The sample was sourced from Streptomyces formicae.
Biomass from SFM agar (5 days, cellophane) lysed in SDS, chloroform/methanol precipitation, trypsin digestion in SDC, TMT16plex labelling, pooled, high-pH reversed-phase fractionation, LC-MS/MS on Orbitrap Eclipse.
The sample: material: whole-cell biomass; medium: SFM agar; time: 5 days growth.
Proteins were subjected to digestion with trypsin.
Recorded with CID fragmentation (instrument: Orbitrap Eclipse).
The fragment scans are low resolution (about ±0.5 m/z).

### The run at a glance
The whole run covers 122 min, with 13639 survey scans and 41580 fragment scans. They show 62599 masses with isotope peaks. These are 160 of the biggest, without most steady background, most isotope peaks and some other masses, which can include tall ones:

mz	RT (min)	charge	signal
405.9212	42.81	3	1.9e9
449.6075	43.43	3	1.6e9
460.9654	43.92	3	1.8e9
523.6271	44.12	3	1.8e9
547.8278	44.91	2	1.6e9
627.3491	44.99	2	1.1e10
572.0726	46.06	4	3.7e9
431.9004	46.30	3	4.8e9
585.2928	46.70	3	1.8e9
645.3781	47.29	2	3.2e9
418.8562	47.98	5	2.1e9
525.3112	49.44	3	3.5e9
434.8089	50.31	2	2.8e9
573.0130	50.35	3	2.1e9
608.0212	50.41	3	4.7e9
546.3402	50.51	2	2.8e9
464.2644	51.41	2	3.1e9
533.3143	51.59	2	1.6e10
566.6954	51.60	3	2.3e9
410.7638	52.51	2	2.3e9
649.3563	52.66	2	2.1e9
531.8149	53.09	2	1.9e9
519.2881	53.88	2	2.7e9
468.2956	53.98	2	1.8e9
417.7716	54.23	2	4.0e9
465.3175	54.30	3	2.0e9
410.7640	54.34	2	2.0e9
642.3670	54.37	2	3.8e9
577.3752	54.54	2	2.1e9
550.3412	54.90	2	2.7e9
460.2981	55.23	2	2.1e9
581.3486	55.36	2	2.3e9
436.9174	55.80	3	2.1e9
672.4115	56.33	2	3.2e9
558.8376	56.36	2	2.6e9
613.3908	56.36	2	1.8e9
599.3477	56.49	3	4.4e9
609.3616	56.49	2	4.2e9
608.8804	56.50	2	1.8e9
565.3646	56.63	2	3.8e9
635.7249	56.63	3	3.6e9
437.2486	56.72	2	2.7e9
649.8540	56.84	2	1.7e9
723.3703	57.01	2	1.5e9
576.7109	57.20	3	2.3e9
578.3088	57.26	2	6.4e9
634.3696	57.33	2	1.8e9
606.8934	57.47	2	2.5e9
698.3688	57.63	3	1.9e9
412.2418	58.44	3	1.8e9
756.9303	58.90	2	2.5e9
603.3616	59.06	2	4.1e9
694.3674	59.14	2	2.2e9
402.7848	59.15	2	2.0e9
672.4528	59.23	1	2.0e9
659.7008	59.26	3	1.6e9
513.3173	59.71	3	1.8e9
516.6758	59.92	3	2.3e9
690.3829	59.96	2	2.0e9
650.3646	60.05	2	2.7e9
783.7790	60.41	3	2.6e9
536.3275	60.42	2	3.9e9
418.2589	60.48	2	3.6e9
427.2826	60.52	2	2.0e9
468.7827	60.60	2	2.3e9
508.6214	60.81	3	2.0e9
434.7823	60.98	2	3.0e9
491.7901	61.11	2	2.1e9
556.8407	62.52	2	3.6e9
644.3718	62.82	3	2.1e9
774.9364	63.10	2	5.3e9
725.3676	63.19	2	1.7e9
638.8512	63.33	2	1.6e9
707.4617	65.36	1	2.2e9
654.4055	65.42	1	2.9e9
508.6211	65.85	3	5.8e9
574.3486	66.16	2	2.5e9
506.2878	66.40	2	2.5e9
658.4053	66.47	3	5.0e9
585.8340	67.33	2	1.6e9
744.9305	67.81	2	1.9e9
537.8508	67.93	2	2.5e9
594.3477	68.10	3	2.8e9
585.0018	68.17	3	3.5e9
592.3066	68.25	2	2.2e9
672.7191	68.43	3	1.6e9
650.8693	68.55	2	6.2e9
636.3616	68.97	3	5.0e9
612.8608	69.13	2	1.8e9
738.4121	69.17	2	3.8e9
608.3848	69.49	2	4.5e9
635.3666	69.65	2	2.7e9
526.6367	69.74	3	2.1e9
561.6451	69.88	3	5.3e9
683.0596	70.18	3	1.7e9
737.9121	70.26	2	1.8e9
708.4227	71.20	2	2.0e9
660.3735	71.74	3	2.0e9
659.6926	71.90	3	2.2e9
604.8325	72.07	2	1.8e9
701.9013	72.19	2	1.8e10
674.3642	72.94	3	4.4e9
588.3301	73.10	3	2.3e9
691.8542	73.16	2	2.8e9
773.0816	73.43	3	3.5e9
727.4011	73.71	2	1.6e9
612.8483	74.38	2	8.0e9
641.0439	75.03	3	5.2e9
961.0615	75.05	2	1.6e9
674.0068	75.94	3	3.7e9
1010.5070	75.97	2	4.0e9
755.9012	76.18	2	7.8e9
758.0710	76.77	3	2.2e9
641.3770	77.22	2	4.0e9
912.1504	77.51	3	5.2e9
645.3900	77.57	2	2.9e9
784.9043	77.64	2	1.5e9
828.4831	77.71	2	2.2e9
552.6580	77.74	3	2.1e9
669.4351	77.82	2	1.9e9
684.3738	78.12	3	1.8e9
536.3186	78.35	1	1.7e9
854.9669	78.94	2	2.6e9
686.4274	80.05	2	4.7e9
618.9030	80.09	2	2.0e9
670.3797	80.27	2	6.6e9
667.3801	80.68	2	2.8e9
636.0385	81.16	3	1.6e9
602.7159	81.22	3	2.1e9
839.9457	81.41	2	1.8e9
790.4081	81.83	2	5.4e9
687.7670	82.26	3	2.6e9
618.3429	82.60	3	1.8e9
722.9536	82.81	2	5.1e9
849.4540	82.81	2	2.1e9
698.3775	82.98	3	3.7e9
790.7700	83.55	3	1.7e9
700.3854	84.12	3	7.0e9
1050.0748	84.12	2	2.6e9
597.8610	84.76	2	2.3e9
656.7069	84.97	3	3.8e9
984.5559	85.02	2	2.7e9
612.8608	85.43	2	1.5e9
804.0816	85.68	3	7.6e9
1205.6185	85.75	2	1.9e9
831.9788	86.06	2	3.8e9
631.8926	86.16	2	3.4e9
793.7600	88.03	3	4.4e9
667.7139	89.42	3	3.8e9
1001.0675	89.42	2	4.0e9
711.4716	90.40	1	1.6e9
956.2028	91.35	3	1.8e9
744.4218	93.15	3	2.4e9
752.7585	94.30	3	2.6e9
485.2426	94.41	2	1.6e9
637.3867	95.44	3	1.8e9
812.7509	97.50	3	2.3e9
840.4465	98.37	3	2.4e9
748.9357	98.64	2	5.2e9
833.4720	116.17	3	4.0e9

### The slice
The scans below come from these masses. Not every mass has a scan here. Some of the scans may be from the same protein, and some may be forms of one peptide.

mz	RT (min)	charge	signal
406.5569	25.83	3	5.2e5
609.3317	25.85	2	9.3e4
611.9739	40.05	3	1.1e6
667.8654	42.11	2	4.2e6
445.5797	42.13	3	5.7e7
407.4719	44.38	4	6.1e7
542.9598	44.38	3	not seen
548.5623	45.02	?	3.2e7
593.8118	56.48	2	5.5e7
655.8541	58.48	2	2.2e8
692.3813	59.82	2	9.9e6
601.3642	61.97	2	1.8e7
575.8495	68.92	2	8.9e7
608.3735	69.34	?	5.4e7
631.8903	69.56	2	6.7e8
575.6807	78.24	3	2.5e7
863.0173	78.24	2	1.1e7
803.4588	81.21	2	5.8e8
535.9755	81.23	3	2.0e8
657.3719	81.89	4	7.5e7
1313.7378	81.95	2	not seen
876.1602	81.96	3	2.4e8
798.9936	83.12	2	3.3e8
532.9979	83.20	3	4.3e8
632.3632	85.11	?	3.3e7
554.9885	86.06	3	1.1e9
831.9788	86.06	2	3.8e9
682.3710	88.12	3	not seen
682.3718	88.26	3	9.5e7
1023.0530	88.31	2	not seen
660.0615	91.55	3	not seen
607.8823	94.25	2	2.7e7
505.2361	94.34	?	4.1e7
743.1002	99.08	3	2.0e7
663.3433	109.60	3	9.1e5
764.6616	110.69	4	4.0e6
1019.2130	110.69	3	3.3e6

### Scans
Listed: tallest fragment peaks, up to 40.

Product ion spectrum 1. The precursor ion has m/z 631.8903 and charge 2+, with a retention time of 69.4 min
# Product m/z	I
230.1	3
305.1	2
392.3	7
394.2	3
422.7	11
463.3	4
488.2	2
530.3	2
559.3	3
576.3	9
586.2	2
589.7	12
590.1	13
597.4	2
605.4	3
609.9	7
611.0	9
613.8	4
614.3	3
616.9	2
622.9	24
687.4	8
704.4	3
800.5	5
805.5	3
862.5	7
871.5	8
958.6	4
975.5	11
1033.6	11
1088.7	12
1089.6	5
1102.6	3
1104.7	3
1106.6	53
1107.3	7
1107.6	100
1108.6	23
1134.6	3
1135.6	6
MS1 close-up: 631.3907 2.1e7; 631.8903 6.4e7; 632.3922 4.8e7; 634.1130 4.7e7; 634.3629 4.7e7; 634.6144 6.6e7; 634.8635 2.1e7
Assigned peaks:
559.3	y5
687.4	y7
800.5	y8
871.5	y9
392.3	b1
463.3	b2
576.3	b3
704.4	b5
805.5	b6
862.5	b7
975.5	b8
1088.7	b9
958.6	b8-NH3
605.4	a4
622.9	precursor-H2O++
1089.6	b9 M+1
Peptide: (+304.21)-SALGATGLLR (high)

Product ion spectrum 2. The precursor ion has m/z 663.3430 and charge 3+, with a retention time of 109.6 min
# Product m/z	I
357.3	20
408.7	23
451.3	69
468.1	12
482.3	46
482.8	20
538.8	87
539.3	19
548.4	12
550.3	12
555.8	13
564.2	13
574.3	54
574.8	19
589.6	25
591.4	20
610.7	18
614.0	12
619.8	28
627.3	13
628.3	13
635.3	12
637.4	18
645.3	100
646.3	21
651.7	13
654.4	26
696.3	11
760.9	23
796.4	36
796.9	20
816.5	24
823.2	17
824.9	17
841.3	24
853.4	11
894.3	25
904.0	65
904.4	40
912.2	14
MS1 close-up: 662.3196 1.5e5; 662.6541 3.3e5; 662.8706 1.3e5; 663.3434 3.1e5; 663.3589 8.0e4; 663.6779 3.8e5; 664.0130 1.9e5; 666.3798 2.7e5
Assigned peaks:
468.1	y5
841.3	y8
912.2	y9
816.5	b5
482.3	b6++
574.3	b8++
696.3	b10++
760.9	b11++
796.4	b12++
824.9	b13++
853.4	b14++
904.0	b15++
Peptide: (+304.21)-DIVLAFLADEEAGGTY (fairly high)

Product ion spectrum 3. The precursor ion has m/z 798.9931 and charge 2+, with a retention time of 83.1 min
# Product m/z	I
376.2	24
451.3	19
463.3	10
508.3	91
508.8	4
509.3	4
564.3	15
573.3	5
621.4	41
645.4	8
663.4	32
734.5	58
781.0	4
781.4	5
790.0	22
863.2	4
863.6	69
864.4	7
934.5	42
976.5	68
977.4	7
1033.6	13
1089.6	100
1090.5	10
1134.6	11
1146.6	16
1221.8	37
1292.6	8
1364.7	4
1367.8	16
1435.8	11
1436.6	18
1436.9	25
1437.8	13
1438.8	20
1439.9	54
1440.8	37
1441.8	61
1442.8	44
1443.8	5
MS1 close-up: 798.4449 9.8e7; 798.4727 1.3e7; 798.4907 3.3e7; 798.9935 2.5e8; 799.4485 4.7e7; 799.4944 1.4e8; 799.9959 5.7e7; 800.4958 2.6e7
Assigned peaks:
451.3	y1
508.3	y2
621.4	y3
734.5	y4
863.6	y5
934.5	y6
1033.6	y7
1134.6	y8
1221.8	y9
376.2	b1
463.3	b2
564.3	b3
663.4	b4
976.5	b7
1089.6	b8
1146.6	b9
645.4	b4-H2O
790.0	precursor-H2O++
864.4	y5 M+1
977.4	b7 M+1
1090.5	b8 M+1
Peptide: (+304.21)-ASTVAELIGK(+304.21) (high)

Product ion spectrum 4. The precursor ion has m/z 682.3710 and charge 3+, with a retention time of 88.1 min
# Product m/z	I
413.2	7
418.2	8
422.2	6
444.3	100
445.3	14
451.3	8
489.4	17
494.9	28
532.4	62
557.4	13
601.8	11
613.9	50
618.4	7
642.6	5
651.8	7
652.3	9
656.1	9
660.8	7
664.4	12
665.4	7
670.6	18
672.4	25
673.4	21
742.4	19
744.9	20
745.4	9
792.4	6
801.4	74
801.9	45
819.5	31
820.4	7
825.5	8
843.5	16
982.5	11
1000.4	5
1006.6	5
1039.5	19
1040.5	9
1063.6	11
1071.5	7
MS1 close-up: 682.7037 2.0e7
Assigned peaks:
444.3	y4
557.4	y5
672.4	y6
819.5	y7
982.5	y8
1039.5	y9
601.8	y10++
652.3	y11++
418.2	b1
489.4	b2
742.4	b5
843.5	b6
422.2	b6++
1006.6	b7
1063.6	b8
532.4	b8++
613.9	b9++
744.9	b11++
801.4	b12++
825.5	b6-H2O
792.4	b12-H2O++
445.3	y4 M+1
820.4	y7 M+1
1040.5	y9 M+1
Peptide: (+304.21)-IAPGVTYGYFDIPTAR (high)

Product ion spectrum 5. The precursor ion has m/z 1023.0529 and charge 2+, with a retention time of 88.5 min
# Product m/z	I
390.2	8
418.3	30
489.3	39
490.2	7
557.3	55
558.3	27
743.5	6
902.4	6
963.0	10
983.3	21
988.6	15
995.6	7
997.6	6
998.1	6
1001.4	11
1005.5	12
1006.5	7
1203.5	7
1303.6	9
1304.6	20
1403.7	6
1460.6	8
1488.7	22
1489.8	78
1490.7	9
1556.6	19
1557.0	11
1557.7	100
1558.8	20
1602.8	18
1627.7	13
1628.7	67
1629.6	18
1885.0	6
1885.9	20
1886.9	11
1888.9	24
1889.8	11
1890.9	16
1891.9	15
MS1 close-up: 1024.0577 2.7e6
Same neutral mass as scan 4, in a different charge state and at about the same time. Recurring here: that scan's b1, b2 and y5.
Assigned peaks:
557.3	y5
1303.6	y11
1556.6	y14
1627.7	y15
418.3	b1
489.3	b2
1488.7	b11
988.6	b7-H2O
390.2	a1
490.2	b2 M+1
Peptide: (+304.21)-IAPGVTYGYFDIPTAR (medium)

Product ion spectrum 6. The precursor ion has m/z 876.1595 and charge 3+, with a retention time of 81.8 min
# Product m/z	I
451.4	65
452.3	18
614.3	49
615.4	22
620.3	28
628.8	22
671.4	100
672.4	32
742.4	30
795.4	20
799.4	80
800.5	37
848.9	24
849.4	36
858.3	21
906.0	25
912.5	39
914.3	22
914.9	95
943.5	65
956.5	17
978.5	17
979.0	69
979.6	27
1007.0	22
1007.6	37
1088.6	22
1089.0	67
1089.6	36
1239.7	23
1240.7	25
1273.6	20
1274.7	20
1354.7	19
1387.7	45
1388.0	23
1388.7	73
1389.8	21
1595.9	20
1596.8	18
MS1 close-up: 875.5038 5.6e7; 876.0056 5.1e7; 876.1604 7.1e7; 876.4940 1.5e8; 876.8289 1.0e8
Assigned peaks:
451.4	y1
614.3	y2
671.4	y3
742.4	y4
799.4	y5
912.5	y6
1239.7	y9
620.3	y9++
1273.6	b10
1387.7	b11
858.3	b14++
914.9	b15++
943.5	b16++
979.0	b17++
1007.0	b18++
1089.0	b19++
848.9	b14-H2O++
628.8	b10-H2O++ or b10-NH3++
906.0	b15-H2O++ or b15-NH3++
452.3	y1 M+1
615.4	y2 M+1
672.4	y3 M+1
800.5	y5 M+1
1274.7	b10 M+1
Peptide: (+304.21)-LIGASLQNTANPTELGAGYK(+304.21) (fairly high)

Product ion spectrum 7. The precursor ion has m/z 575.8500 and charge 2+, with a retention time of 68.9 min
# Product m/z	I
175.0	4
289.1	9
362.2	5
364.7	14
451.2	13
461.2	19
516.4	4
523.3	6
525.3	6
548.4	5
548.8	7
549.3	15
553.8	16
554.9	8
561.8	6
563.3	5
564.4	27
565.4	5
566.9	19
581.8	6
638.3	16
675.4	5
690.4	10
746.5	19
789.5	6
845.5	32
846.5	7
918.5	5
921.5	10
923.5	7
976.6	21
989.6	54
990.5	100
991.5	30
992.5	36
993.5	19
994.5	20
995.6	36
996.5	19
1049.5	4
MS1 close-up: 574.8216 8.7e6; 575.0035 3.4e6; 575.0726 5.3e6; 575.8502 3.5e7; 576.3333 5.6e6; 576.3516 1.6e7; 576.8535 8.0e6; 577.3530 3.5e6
Assigned peaks:
175.0	y1
690.4	y6
789.5	y7
362.2	b1
461.2	b2
675.4	b4
746.5	b5
845.5	b6
976.6	b7
289.1	y2-NH3 or y5++
566.9	precursor-H2O++
846.5	b6 M+1
Peptide: (+304.21)-GVITAVMR (high)

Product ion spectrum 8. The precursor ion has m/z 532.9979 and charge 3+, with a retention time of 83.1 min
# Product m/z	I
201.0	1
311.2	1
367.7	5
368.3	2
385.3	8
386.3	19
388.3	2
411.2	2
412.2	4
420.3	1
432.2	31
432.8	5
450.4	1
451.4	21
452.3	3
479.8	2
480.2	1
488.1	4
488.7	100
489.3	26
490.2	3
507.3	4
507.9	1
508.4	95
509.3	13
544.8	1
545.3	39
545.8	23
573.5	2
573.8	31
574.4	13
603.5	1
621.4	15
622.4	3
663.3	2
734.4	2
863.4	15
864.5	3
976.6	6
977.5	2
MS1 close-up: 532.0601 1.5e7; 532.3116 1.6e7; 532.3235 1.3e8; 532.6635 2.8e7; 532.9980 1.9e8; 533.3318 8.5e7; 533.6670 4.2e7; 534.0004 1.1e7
Same neutral mass as scan 3, at another charge and at about the same time. Shared peaks include that scan's b4, b7, y1, y2 and y3.
Assigned peaks:
451.4	y1
508.4	y2
621.4	y3
663.3	b4
863.4	b6
976.6	b7
488.7	b7++
545.3	b8++
573.8	b9++
479.8	b7-H2O++
432.2	b6++ or y5++
452.3	y1 M+1
509.3	y2 M+1
622.4	y3 M+1
864.5	b6 M+1
977.5	b7 M+1
Peptide: (+304.21)-ASTVAELIGK(+304.21) (high)

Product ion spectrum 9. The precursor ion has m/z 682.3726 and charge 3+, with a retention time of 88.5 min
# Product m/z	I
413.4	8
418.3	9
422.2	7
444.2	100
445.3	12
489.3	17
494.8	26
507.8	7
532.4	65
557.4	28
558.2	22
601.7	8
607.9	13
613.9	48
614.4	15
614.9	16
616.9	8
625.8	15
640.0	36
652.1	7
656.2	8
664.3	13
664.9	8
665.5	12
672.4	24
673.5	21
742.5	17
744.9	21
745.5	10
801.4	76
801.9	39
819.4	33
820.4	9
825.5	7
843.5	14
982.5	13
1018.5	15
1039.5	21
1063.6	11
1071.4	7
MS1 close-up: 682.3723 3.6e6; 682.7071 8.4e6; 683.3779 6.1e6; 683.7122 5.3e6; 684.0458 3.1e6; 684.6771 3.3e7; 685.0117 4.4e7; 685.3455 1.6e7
The same precursor as scan 4 and at about the same time. Shared peaks include scan 4's y4, y5, y6, y7, y8, y9, y10++ and y11++.
Assigned peaks:
444.2	y4
557.4	y5
672.4	y6
819.4	y7
982.5	y8
1039.5	y9
601.7	y10++
652.1	y11++
418.3	b1
489.3	b2
742.5	b5
843.5	b6
1063.6	b8
532.4	b8++
613.9	b9++
744.9	b11++
801.4	b12++
825.5	b6-H2O
445.3	y4 M+1
820.4	y7 M+1
Peptide: (+304.21)-IAPGVTYGYFDIPTAR (high)

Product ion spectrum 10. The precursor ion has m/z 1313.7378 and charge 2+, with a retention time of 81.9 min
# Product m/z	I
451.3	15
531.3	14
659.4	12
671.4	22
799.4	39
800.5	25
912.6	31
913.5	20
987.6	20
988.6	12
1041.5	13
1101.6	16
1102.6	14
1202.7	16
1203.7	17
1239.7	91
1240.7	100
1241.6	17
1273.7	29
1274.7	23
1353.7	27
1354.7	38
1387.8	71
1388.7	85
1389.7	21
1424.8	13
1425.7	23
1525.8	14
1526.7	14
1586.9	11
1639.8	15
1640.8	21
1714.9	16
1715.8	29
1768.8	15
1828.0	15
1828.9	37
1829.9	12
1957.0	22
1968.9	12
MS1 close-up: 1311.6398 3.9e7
The same neutral mass as scan 6, at another charge and at about the same time. Shared peaks include that scan's b10, b11, y1, y3, y5, y6 and y9.
Assigned peaks:
451.3	y1
671.4	y3
799.4	y5
912.6	y6
1041.5	y7
1239.7	y9
1353.7	y10
1424.8	y11
1525.8	y12
1639.8	y13
531.3	b2
659.4	b4
987.6	b7
1101.6	b8
1202.7	b9
1273.7	b10
1387.8	b11
1714.9	b14
1828.0	b15
800.5	y5 M+1
913.5	y6 M+1
988.6	b7 M+1
1102.6	b8 M+1
1274.7	b10 M+1
1526.7	y12 M+1
Peptide: (+304.21)-LIGASLQNTANPTELGAGYK(+304.21) (high)

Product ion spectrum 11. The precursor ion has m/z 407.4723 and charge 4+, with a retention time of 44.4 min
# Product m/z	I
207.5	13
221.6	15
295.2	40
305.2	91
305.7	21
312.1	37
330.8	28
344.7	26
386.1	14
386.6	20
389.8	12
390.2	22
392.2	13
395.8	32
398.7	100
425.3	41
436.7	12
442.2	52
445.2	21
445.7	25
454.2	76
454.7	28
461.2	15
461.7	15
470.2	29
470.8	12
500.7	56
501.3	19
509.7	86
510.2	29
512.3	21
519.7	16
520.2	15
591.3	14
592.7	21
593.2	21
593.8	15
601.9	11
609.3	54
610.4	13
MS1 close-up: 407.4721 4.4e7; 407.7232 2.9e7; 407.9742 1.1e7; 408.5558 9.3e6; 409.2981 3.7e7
Assigned peaks:
312.1	y2
425.3	y3
512.3	y4
609.3	y5
305.2	y5++
470.2	y8++
519.7	y9++
442.2	b1
221.6	b1++
295.2	b2++
344.7	b3++
445.7	b5++
509.7	b6++
601.9	b8++
610.4	y5 M+1
Peptide: (+304.21)-HFVDSQPSIHR (high)

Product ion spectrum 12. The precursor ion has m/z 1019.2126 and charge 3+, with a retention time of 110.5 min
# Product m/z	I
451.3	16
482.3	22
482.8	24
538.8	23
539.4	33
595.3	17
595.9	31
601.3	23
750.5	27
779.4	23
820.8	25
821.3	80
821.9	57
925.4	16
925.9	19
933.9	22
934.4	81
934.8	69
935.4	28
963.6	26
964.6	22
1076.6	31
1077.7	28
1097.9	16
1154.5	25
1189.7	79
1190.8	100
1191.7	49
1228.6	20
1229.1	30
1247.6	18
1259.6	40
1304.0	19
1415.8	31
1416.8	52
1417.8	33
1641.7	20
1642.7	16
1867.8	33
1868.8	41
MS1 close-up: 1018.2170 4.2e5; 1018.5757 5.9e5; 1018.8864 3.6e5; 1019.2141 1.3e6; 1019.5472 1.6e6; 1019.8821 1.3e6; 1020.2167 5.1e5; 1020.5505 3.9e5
Assigned peaks:
601.3	y5
821.3	y17++
934.4	y19++
779.4	b4
963.6	b6
482.3	b6++
1076.6	b7
538.8	b7++
1189.7	b8
595.3	b8++
1415.8	b10
1228.6	b22++
925.4	y19-NH3++ or y19-H2O++
Peptide: (+304.21)-LFDVLALLPEPPAGSGTDAANTPTEVR (low)

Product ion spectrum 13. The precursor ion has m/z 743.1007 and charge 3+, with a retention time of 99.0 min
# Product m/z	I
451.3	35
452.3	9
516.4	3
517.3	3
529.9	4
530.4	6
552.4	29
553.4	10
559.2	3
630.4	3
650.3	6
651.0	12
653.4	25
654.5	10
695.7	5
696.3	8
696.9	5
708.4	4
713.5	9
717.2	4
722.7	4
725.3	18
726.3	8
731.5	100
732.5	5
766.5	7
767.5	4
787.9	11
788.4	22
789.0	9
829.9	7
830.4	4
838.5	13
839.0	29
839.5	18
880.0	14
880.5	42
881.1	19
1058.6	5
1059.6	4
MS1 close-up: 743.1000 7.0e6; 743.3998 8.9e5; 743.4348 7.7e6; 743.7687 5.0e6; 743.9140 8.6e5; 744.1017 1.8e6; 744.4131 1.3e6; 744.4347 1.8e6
Assigned peaks:
451.3	y1
552.4	y2
653.4	y3
766.5	y4
517.3	b2
630.4	b3
1058.6	b7
529.9	b7++
696.3	b10++
731.5	b11++
788.4	b12++
839.0	b13++
880.0	b14-H2O++
452.3	y1 M+1
553.4	y2 M+1
654.5	y3 M+1
767.5	y4 M+1
Peptide: (+304.21)-VILSDLIDC(+57.02)GALTTK(+304.21) (high)

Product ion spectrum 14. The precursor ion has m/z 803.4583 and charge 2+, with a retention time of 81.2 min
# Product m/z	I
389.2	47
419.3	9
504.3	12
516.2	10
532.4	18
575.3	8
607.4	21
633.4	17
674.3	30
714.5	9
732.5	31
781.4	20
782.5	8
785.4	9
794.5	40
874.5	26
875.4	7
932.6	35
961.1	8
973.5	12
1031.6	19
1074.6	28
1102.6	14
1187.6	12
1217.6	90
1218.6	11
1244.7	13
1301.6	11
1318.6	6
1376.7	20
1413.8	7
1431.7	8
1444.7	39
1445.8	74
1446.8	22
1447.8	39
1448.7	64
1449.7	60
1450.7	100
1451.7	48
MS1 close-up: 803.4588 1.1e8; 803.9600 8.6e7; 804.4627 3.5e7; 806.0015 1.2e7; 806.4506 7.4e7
Assigned peaks:
389.2	y3
575.3	y5
674.3	y6
874.5	y8
973.5	y9
1074.6	y10
1187.6	y11
1244.7	y12
419.3	b2
532.4	b3
633.4	b4
732.5	b5
932.6	b7
1031.6	b8
1102.6	b9
1217.6	b10
1318.6	b11
1431.7	b12
714.5	b5-H2O
1413.8	b12-H2O
504.3	a3 or y4
785.4	y7-H2O or b6-H2O
794.5	precursor-H2O++
875.4	y8 M+1
1218.6	b10 M+1
Peptide: (+304.21)-GGLTVAEVADTLR (high)

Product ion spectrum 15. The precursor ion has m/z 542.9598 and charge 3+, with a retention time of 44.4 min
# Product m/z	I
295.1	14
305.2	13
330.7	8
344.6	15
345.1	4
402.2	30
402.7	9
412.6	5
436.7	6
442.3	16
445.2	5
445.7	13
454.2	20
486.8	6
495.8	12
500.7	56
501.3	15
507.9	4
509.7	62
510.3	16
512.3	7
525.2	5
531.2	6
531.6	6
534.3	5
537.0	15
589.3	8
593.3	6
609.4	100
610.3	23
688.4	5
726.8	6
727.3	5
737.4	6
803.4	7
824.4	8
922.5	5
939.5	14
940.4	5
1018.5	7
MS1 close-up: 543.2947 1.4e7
Same neutral mass as scan 11, in a different charge state and at about the same time. The peaks in common include that scan's b1, b3++, b5++, b6++, y4, y5 and y5++.
Assigned peaks:
512.3	y4
609.4	y5
305.2	y5++
737.4	y6
824.4	y7
412.6	y7++
939.5	y8
442.3	b1
589.3	b2
688.4	b3
344.6	b3++
803.4	b4
402.2	b4++
445.7	b5++
1018.5	b6
509.7	b6++
726.8	b10++
922.5	y8-NH3
500.7	b6-H2O++
295.1	y2-NH3 or b2++
537.0	precursor-H2O+++
610.3	y5 M+1
940.4	y8 M+1
Peptide: (+304.21)-HFVDSQPSIHR (high)

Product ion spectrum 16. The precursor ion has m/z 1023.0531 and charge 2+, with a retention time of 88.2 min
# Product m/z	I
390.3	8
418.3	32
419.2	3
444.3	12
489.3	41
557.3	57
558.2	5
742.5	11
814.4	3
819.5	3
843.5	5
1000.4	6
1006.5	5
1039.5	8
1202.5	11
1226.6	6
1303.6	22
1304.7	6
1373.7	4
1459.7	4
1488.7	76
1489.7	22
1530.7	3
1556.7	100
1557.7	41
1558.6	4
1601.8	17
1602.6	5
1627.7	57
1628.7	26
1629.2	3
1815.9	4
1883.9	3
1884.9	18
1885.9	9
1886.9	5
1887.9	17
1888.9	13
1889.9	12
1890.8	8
Same neutral mass as scan 4, in a different charge state and at about the same time. Recurring here: that scan's b2, b5, b6, b7, y4, y5, y7 and y9.
Assigned peaks:
444.3	y4
557.3	y5
819.5	y7
1039.5	y9
1202.5	y10
1303.6	y11
1459.7	y13
1556.7	y14
1627.7	y15
814.4	y15++
418.3	b1
489.3	b2
742.5	b5
843.5	b6
1006.5	b7
1226.6	b9
1373.7	b10
1488.7	b11
1601.8	b12
390.3	a1
419.2	b1 M+1
558.2	y5 M+1
1304.7	y11 M+1
1489.7	b11 M+1
1557.7	y14 M+1
1602.6	b12 M+1
1628.7	y15 M+1
Peptide: (+304.21)-IAPGVTYGYFDIPTAR (high)

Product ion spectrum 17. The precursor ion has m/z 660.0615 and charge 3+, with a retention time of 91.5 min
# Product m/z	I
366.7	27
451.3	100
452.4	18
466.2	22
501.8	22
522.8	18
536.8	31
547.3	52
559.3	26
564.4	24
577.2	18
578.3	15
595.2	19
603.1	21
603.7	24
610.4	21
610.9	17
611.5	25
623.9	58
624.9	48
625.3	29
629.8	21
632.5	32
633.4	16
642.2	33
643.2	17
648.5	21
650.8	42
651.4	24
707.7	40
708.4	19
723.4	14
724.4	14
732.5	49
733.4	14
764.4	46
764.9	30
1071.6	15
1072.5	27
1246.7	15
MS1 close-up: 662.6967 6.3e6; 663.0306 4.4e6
Assigned peaks:
451.3	y1
564.4	y2
732.5	y4
366.7	y4++
466.2	b6++
501.8	b7++
559.3	b8++
1246.7	b9
623.9	b9++
707.7	b11++
764.4	b12++
452.4	y1 M+1
733.4	y4 M+1
Peptide: (+304.21)-TLAEVLADEPALK(+304.21) (fairly high)

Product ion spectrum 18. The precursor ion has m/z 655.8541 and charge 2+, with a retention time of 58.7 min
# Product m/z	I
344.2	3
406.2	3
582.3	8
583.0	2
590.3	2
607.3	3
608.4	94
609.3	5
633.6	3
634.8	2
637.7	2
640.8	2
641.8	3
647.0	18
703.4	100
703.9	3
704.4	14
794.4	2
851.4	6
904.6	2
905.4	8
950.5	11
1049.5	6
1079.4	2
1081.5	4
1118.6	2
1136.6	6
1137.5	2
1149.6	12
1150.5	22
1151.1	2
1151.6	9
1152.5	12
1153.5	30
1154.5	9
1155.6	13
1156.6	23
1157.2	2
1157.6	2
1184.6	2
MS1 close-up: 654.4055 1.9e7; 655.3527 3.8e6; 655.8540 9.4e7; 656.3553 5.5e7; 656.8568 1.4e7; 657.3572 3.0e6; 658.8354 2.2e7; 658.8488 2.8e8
Assigned peaks:
703.4	y6
905.4	y8
406.2	b1
608.4	b3
794.4	b4
851.4	b5
950.5	b6
1049.5	b7
1136.6	b8
344.2	y3-NH3
590.3	b3-H2O
1118.6	b8-H2O
647.0	precursor-H2O++
609.3	b3 M+1
1137.5	b8 M+1
Peptide: (+304.21)-TSDWGVVSR (high)

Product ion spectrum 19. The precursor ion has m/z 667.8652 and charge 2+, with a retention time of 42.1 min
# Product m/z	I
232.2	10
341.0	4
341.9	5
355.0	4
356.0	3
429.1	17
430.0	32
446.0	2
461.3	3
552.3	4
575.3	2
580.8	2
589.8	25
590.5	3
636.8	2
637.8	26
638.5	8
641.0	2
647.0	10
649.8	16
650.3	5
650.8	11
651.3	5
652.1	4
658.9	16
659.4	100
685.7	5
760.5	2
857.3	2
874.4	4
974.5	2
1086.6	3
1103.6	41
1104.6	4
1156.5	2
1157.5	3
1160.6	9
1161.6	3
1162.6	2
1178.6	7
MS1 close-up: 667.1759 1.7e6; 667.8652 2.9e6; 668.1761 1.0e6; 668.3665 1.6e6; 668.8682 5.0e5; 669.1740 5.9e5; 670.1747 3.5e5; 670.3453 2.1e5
Assigned peaks:
232.2	y2
760.5	y6
874.4	y7
461.3	b1
575.3	b2
974.5	b5
1103.6	b6
1160.6	b7
1086.6	b6-NH3
658.9	precursor-H2O++
1104.6	b6 M+1
1161.6	b7 M+1
Peptide: (+304.21)-RNNWVEGR (fairly high)

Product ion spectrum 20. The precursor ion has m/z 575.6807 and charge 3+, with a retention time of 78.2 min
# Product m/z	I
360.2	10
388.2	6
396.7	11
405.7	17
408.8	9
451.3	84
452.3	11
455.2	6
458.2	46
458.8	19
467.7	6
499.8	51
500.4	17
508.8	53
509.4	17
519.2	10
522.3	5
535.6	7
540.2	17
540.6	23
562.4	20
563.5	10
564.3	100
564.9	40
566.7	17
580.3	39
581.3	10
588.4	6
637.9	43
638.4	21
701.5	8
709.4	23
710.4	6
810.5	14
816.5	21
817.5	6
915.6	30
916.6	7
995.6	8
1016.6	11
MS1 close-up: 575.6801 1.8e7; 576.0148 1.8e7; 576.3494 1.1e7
Assigned peaks:
451.3	y1
580.3	y2
709.4	y3
810.5	y4
405.7	y4++
455.2	y5++
588.4	b3
701.5	b4
816.5	b5
408.8	b5++
915.6	b6
458.2	b6++
1016.6	b7
508.8	b7++
637.9	b9++
562.4	y2-H2O
499.8	b7-H2O++
564.3	b8-H2O++
452.3	y1 M+1
581.3	y2 M+1
710.4	y3 M+1
817.5	b5 M+1
916.6	b6 M+1
Peptide: (+304.21)-VIALDVTEEK(+304.21) (high)

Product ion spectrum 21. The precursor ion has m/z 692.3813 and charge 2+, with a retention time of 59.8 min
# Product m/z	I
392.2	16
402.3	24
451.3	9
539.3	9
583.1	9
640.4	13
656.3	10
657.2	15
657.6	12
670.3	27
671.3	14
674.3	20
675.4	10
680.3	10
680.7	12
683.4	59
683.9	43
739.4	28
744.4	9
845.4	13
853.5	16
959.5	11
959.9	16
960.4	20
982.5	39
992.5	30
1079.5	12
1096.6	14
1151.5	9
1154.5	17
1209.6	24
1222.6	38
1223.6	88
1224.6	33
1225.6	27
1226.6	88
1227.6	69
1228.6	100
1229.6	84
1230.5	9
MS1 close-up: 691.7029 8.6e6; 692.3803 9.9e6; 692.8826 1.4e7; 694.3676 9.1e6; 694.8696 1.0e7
Assigned peaks:
402.3	y3
744.4	y6
845.4	y7
992.5	y8
392.2	b1
539.3	b2
640.4	b3
739.4	b4
853.5	b5
982.5	b6
1096.6	b7
1209.6	b8
1079.5	b7-NH3
683.4	precursor-H2O++
Peptide: (+304.21)-SFTVNENLR (high)

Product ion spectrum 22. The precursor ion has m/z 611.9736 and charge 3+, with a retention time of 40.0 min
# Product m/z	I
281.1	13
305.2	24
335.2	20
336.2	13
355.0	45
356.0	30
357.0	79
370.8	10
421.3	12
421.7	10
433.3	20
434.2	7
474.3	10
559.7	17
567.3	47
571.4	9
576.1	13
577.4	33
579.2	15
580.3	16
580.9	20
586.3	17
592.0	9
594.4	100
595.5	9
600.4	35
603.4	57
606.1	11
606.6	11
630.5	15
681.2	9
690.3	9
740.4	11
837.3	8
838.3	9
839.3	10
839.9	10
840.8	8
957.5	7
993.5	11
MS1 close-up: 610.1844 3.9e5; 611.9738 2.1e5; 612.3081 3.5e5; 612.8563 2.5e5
Assigned peaks:
474.3	y4
603.4	y5
740.4	y6
370.8	y6++
421.3	y7++
433.3	b2
690.3	b4
993.5	b7
681.2	b10++
586.3	y5-NH3
606.1	precursor-H2O+++
434.2	b2 M+1
Peptide: (+304.21)-GAPC(+57.02)STDTHEVTVR (fairly high)

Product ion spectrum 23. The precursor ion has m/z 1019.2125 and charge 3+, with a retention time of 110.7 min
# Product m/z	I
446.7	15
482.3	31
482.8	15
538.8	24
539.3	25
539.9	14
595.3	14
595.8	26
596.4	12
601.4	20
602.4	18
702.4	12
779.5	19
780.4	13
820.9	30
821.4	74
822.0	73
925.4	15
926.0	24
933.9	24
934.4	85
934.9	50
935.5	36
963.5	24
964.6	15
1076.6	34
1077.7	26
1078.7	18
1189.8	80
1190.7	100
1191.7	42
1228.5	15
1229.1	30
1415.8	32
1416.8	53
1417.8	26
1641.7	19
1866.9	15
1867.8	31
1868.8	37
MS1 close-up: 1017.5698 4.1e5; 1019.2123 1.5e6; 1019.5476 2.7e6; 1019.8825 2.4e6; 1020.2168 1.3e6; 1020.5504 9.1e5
Assigned peaks:
601.4	y5
702.4	y6
821.4	y17++
1866.9	y19
934.4	y19++
779.5	b4
446.7	b5++
963.5	b6
482.3	b6++
1076.6	b7
538.8	b7++
1189.8	b8
595.3	b8++
1415.8	b10
1228.5	b22++
925.4	y19-NH3++ or y19-H2O++
964.6	b6 M+1
1077.7	b7 M+1
Peptide: (+304.21)-LFDVLALLPEPPAGSGTDAANTPTEVR (fairly high)

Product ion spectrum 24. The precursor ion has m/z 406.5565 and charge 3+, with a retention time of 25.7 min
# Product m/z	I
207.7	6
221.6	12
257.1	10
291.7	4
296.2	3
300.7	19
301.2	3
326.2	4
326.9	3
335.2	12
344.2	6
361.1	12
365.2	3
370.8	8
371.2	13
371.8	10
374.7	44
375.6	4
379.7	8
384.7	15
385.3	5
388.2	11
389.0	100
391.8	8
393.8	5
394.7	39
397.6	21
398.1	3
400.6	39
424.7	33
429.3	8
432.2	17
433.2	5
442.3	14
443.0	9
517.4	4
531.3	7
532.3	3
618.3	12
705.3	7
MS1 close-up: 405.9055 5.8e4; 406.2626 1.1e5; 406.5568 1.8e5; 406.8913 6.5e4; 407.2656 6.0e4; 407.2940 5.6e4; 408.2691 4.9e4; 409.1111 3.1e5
Assigned peaks:
361.1	y3
432.2	y4
531.3	y5
618.3	y6
705.3	y7
389.0	y8++
442.3	b1
221.6	b1++
393.8	b5++
429.3	b6++
379.7	y8-H2O++
335.2	b4-H2O++
384.7	b5-H2O++
257.1	b2++ or y5-H2O++
300.7	b3++ or y6-H2O++
400.6	precursor-H2O+++
433.2	y4 M+1
Peptide: (+304.21)-HASSVAGER (high)

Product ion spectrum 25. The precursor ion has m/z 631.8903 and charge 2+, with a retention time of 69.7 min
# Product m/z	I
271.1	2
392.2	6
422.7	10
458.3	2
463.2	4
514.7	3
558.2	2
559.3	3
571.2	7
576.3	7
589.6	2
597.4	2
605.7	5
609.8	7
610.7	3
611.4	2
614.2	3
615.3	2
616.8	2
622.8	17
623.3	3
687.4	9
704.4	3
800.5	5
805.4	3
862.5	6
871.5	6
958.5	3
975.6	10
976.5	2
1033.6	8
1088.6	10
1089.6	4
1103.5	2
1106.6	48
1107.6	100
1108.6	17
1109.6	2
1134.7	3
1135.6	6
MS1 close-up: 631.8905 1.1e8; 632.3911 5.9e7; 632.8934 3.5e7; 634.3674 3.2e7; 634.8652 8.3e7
Same precursor as scan 1 and at about the same time. Recurring here: scan 1's b6, b7, b8, b9, y5, y7, y8 and y9.
Assigned peaks:
458.3	y4
559.3	y5
687.4	y7
800.5	y8
871.5	y9
392.2	b1
463.2	b2
576.3	b3
704.4	b5
805.4	b6
862.5	b7
975.6	b8
1088.6	b9
558.2	b3-H2O
958.5	b8-NH3
622.8	precursor-H2O++
976.5	b8 M+1
1089.6	b9 M+1
Peptide: (+304.21)-SALGATGLLR (high)

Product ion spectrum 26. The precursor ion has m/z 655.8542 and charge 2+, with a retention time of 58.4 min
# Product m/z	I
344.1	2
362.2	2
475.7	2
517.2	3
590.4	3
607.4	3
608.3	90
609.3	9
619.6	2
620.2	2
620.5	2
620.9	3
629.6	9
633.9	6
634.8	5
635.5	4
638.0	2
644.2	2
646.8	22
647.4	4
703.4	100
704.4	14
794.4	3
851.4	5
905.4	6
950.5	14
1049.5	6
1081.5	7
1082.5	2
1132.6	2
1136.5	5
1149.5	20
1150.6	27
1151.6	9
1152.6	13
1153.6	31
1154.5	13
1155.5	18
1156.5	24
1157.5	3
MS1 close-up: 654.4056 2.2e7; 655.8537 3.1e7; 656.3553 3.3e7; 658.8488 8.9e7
The same precursor as scan 18 and at about the same time. Recurring here: that scan's b3, b4, b5, b6, b7, b8, y6 and y8.
Assigned peaks:
517.2	y5
703.4	y6
905.4	y8
608.3	b3
794.4	b4
851.4	b5
950.5	b6
1049.5	b7
1136.5	b8
344.1	y3-NH3
590.4	b3-H2O
646.8	precursor-H2O++
609.3	b3 M+1
704.4	y6 M+1
Peptide: (+304.21)-TSDWGVVSR (high)

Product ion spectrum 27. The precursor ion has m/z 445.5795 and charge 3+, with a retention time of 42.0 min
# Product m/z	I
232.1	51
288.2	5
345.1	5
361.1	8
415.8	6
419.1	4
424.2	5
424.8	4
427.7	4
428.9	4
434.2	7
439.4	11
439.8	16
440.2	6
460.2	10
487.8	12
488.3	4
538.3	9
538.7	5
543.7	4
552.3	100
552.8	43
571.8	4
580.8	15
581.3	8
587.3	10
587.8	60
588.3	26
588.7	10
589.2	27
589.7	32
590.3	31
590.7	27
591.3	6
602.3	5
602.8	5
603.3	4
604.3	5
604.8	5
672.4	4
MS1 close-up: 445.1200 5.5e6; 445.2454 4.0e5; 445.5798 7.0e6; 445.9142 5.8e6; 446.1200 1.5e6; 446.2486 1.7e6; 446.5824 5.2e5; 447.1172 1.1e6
Assigned peaks:
232.1	y2
361.1	y3
460.2	y4
487.8	b5++
552.3	b6++
580.8	b7++
672.4	b3-NH3
439.8	precursor-H2O+++
Peptide: (+304.21)-RNNWVEGR (high)

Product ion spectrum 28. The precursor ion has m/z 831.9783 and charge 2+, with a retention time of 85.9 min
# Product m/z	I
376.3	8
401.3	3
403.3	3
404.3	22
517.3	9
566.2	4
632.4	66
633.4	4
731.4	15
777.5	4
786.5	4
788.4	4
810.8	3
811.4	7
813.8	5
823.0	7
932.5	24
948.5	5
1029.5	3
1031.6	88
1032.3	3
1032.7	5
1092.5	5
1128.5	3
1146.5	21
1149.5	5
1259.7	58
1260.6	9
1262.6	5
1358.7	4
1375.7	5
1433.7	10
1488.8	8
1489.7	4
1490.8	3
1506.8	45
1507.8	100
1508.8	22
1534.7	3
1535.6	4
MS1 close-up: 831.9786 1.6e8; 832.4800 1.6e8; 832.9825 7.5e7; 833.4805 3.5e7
Assigned peaks:
401.3	y3
932.5	y9
1031.6	y10
1146.5	y11
1259.7	y12
404.3	b1
517.3	b2
632.4	b3
731.4	b4
788.4	b5
948.5	b6
1092.5	b8
1149.5	b9
1262.6	b10
1375.7	b11
1488.8	b12
1128.5	y11-H2O
1358.7	b11-NH3
376.3	a1
823.0	precursor-H2O++
633.4	b3 M+1
1260.6	y12 M+1
1489.7	b12 M+1
Peptide: (+304.21)-VLDVGC(+57.02)GSGLLLR (high)

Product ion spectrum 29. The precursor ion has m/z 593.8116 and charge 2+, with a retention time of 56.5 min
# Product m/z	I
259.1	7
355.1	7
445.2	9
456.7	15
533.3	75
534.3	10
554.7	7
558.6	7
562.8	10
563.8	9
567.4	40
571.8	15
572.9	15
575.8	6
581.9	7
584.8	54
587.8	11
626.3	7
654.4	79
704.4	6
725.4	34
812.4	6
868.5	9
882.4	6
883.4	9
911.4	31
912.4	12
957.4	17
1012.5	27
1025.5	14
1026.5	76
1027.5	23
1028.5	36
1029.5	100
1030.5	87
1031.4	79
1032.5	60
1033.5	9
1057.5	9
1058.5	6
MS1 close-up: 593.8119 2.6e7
Assigned peaks:
533.3	y4
654.4	b3
725.4	b4
911.4	b5
1012.5	b6
259.1	y2-NH3
445.2	y3-NH3
626.3	a3
883.4	a5
584.8	precursor-H2O++
534.3	y4 M+1
912.4	b5 M+1
Peptide: (+304.21)-GYEAWTR (fairly high)

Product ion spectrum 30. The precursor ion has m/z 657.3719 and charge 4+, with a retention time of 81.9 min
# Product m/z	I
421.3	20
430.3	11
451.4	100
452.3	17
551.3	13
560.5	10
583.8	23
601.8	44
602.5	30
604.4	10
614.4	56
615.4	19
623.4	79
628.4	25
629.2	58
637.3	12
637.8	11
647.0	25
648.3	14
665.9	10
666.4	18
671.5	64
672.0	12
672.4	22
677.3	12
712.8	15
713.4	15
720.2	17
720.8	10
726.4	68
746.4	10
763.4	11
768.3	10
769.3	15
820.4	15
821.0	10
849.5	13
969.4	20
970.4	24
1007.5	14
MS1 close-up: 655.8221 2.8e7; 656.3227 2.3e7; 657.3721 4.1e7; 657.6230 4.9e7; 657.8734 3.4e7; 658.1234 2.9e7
The same neutral mass as scan 6, at another charge and at about the same time. Recurring here: that scan's b18++, y1, y2 and y3.
Assigned peaks:
451.4	y1
614.4	y2
671.5	y3
677.3	y10++
712.8	y11++
763.4	y12++
820.4	y13++
746.4	b5
637.3	b10++
1007.5	b18++
560.5	a3
452.3	y1 M+1
615.4	y2 M+1
Peptide: (+304.21)-LIGASLQNTANPTELGAGYK(+304.21) (fairly high)

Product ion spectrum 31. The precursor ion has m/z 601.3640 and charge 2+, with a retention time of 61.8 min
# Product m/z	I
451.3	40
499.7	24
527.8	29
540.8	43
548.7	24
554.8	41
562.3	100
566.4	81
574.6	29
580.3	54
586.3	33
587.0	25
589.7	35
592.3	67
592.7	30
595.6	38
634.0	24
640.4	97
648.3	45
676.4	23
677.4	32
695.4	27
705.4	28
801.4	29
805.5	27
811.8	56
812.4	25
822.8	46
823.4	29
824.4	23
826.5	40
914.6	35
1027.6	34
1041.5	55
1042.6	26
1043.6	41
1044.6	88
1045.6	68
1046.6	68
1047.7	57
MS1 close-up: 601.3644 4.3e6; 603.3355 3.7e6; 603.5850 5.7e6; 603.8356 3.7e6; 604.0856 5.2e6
Assigned peaks:
640.4	y6
826.5	y8
562.3	b3
801.4	b6
914.6	b7
1027.6	b8
592.3	precursor-H2O++
Peptide: (+304.21)-AGEPAALLR (high)

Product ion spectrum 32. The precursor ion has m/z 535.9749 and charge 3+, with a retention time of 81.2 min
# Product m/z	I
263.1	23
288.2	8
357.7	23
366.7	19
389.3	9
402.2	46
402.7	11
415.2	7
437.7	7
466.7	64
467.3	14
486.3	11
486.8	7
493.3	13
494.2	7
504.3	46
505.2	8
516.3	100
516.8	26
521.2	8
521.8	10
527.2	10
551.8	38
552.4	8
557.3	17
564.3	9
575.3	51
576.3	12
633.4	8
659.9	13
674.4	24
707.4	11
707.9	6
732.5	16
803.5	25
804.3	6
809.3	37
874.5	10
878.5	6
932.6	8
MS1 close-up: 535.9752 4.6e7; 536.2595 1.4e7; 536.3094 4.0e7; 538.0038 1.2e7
Same neutral mass as scan 14, in a different charge state and at about the same time. Recurring here: scan 14's b4, b5, b7, y3, y5, y6 and y8.
Assigned peaks:
288.2	y2
389.3	y3
504.3	y4
575.3	y5
674.4	y6
874.5	y8
437.7	y8++
633.4	b4
732.5	b5
366.7	b5++
932.6	b7
466.7	b7++
516.3	b8++
551.8	b9++
659.9	b11++
486.3	y4-H2O
557.3	y5-H2O
707.4	b12-H2O++
402.2	y7++ or b6++
803.5	y7 or b6
505.2	y4 M+1
576.3	y5 M+1
Peptide: (+304.21)-GGLTVAEVADTLR (high)

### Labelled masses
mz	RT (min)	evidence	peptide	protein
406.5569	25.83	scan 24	(+304.21)-HASSVAGER	Methyltransferase (A0A291QJQ8)
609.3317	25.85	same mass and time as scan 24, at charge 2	(+304.21)-HASSVAGER	Methyltransferase (A0A291QJQ8)
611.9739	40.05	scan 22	(+304.21)-GAPC(+57.02)STDTHEVTVR	Phosphodiester glycosidase domain-containing protein (A0A291Q2S0)
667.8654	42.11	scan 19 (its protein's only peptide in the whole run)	(+304.21)-RNNWVEGR	Lipoprotein (A0A291Q0Z9) (rests on one peptide)
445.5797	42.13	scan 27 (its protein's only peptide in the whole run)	(+304.21)-RNNWVEGR	Lipoprotein (A0A291Q0Z9) (rests on one peptide)
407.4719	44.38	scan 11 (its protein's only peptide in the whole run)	(+304.21)-HFVDSQPSIHR	Uricase (A0A291QJ10) (rests on one peptide)
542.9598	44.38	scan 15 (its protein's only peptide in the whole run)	(+304.21)-HFVDSQPSIHR	Uricase (A0A291QJ10) (rests on one peptide)
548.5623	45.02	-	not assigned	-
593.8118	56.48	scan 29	(+304.21)-GYEAWTR	FAD-dependent oxygenase (A0A291Q8C9)
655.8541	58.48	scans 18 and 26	(+304.21)-TSDWGVVSR	Phosphodiester glycosidase domain-containing protein (A0A291Q2S0)
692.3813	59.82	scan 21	(+304.21)-SFTVNENLR	Acetylornithine deacetylase/Succinyl-diaminopimelate desuccinylase-related deacylase (A0A291Q4V6)
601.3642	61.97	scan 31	(+304.21)-AGEPAALLR	FAD-dependent oxygenase (A0A291Q8C9)
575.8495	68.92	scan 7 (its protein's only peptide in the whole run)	(+304.21)-GVITAVMR	Lysine N-acyltransferase MbtK (A0A291Q888) (rests on one peptide)
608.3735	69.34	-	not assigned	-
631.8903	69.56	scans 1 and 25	(+304.21)-SALGATGLLR	Methyltransferase (A0A291QJQ8)
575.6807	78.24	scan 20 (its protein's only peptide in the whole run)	(+304.21)-VIALDVTEEK(+304.21)	alcohol dehydrogenase (A0A291Q389) (rests on one peptide)
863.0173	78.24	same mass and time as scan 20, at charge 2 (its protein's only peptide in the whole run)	(+304.21)-VIALDVTEEK(+304.21)	alcohol dehydrogenase (A0A291Q389) (rests on one peptide)
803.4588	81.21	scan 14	(+304.21)-GGLTVAEVADTLR	Phosphodiester glycosidase domain-containing protein (A0A291Q2S0)
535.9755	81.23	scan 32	(+304.21)-GGLTVAEVADTLR	Phosphodiester glycosidase domain-containing protein (A0A291Q2S0)
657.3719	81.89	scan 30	(+304.21)-LIGASLQNTANPTELGAGYK(+304.21)	Acetylornithine deacetylase/Succinyl-diaminopimelate desuccinylase-related deacylase (A0A291Q4V6)
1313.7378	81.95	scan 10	(+304.21)-LIGASLQNTANPTELGAGYK(+304.21)	Acetylornithine deacetylase/Succinyl-diaminopimelate desuccinylase-related deacylase (A0A291Q4V6)
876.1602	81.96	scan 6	(+304.21)-LIGASLQNTANPTELGAGYK(+304.21)	Acetylornithine deacetylase/Succinyl-diaminopimelate desuccinylase-related deacylase (A0A291Q4V6)
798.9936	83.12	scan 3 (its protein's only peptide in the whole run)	(+304.21)-ASTVAELIGK(+304.21)	Transcriptional regulator, AsnC family (A0A291QGR5) (rests on one peptide)
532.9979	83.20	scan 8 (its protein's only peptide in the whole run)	(+304.21)-ASTVAELIGK(+304.21)	Transcriptional regulator, AsnC family (A0A291QGR5) (rests on one peptide)
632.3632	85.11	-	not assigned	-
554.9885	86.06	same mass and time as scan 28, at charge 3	(+304.21)-VLDVGC(+57.02)GSGLLLR	Methyltransferase (A0A291QJQ8)
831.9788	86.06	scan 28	(+304.21)-VLDVGC(+57.02)GSGLLLR	Methyltransferase (A0A291QJQ8)
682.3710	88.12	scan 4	(+304.21)-IAPGVTYGYFDIPTAR	Phosphodiester glycosidase domain-containing protein (A0A291Q2S0)
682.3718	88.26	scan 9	(+304.21)-IAPGVTYGYFDIPTAR	Phosphodiester glycosidase domain-containing protein (A0A291Q2S0)
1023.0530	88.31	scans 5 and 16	(+304.21)-IAPGVTYGYFDIPTAR	Phosphodiester glycosidase domain-containing protein (A0A291Q2S0)
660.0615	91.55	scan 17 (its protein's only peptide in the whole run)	(+304.21)-TLAEVLADEPALK(+304.21)	3-carboxy-cis,cis-muconate cycloisomerase (A0A291QKG2) (rests on one peptide)
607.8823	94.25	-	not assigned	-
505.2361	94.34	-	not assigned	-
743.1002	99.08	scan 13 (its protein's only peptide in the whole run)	(+304.21)-VILSDLIDC(+57.02)GALTTK(+304.21)	Multi-component regulatory system-3 (A0A291QK35) (rests on one peptide)
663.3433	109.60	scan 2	(+304.21)-DIVLAFLADEEAGGTY	Acetylornithine deacetylase/Succinyl-diaminopimelate desuccinylase-related deacylase (A0A291Q4V6)
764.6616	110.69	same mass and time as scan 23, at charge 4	(+304.21)-LFDVLALLPEPPAGSGTDAANTPTEVR	Methyltransferase (A0A291QJQ8)
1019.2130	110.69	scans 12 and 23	(+304.21)-LFDVLALLPEPPAGSGTDAANTPTEVR	Methyltransferase (A0A291QJQ8)

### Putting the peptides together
- Scans 1, 23, 24, 25 and 28: 4 peptides of Methyltransferase (KY5_6657, A0A291QJQ8). These scans cover residues 45-57, 153-179 and 209-227 of its 261 residues. Scan 12 may belong here too.
- Scans 2, 6, 10, 21 and 30: 3 peptides of Acetylornithine deacetylase/Succinyl-diaminopimelate desuccinylase-related deacylase (KY5_1509c, A0A291Q4V6). These scans cover residues 145-160, 187-195 and 285-304 of its 441 residues.
- Scans 4, 9, 14, 16, 18, 22, 26 and 32: 4 peptides of Phosphodiester glycosidase domain-containing protein (KY5_0768, A0A291Q2S0). These scans cover residues 55-70, 217-225, 237-250 and 359-371 of its 430 residues. Scan 5 may belong here too.
- Scans 29 and 31: 2 peptides of FAD-dependent oxygenase (KY5_2758, A0A291Q8C9). These scans cover residues 210-225 of its 442 residues.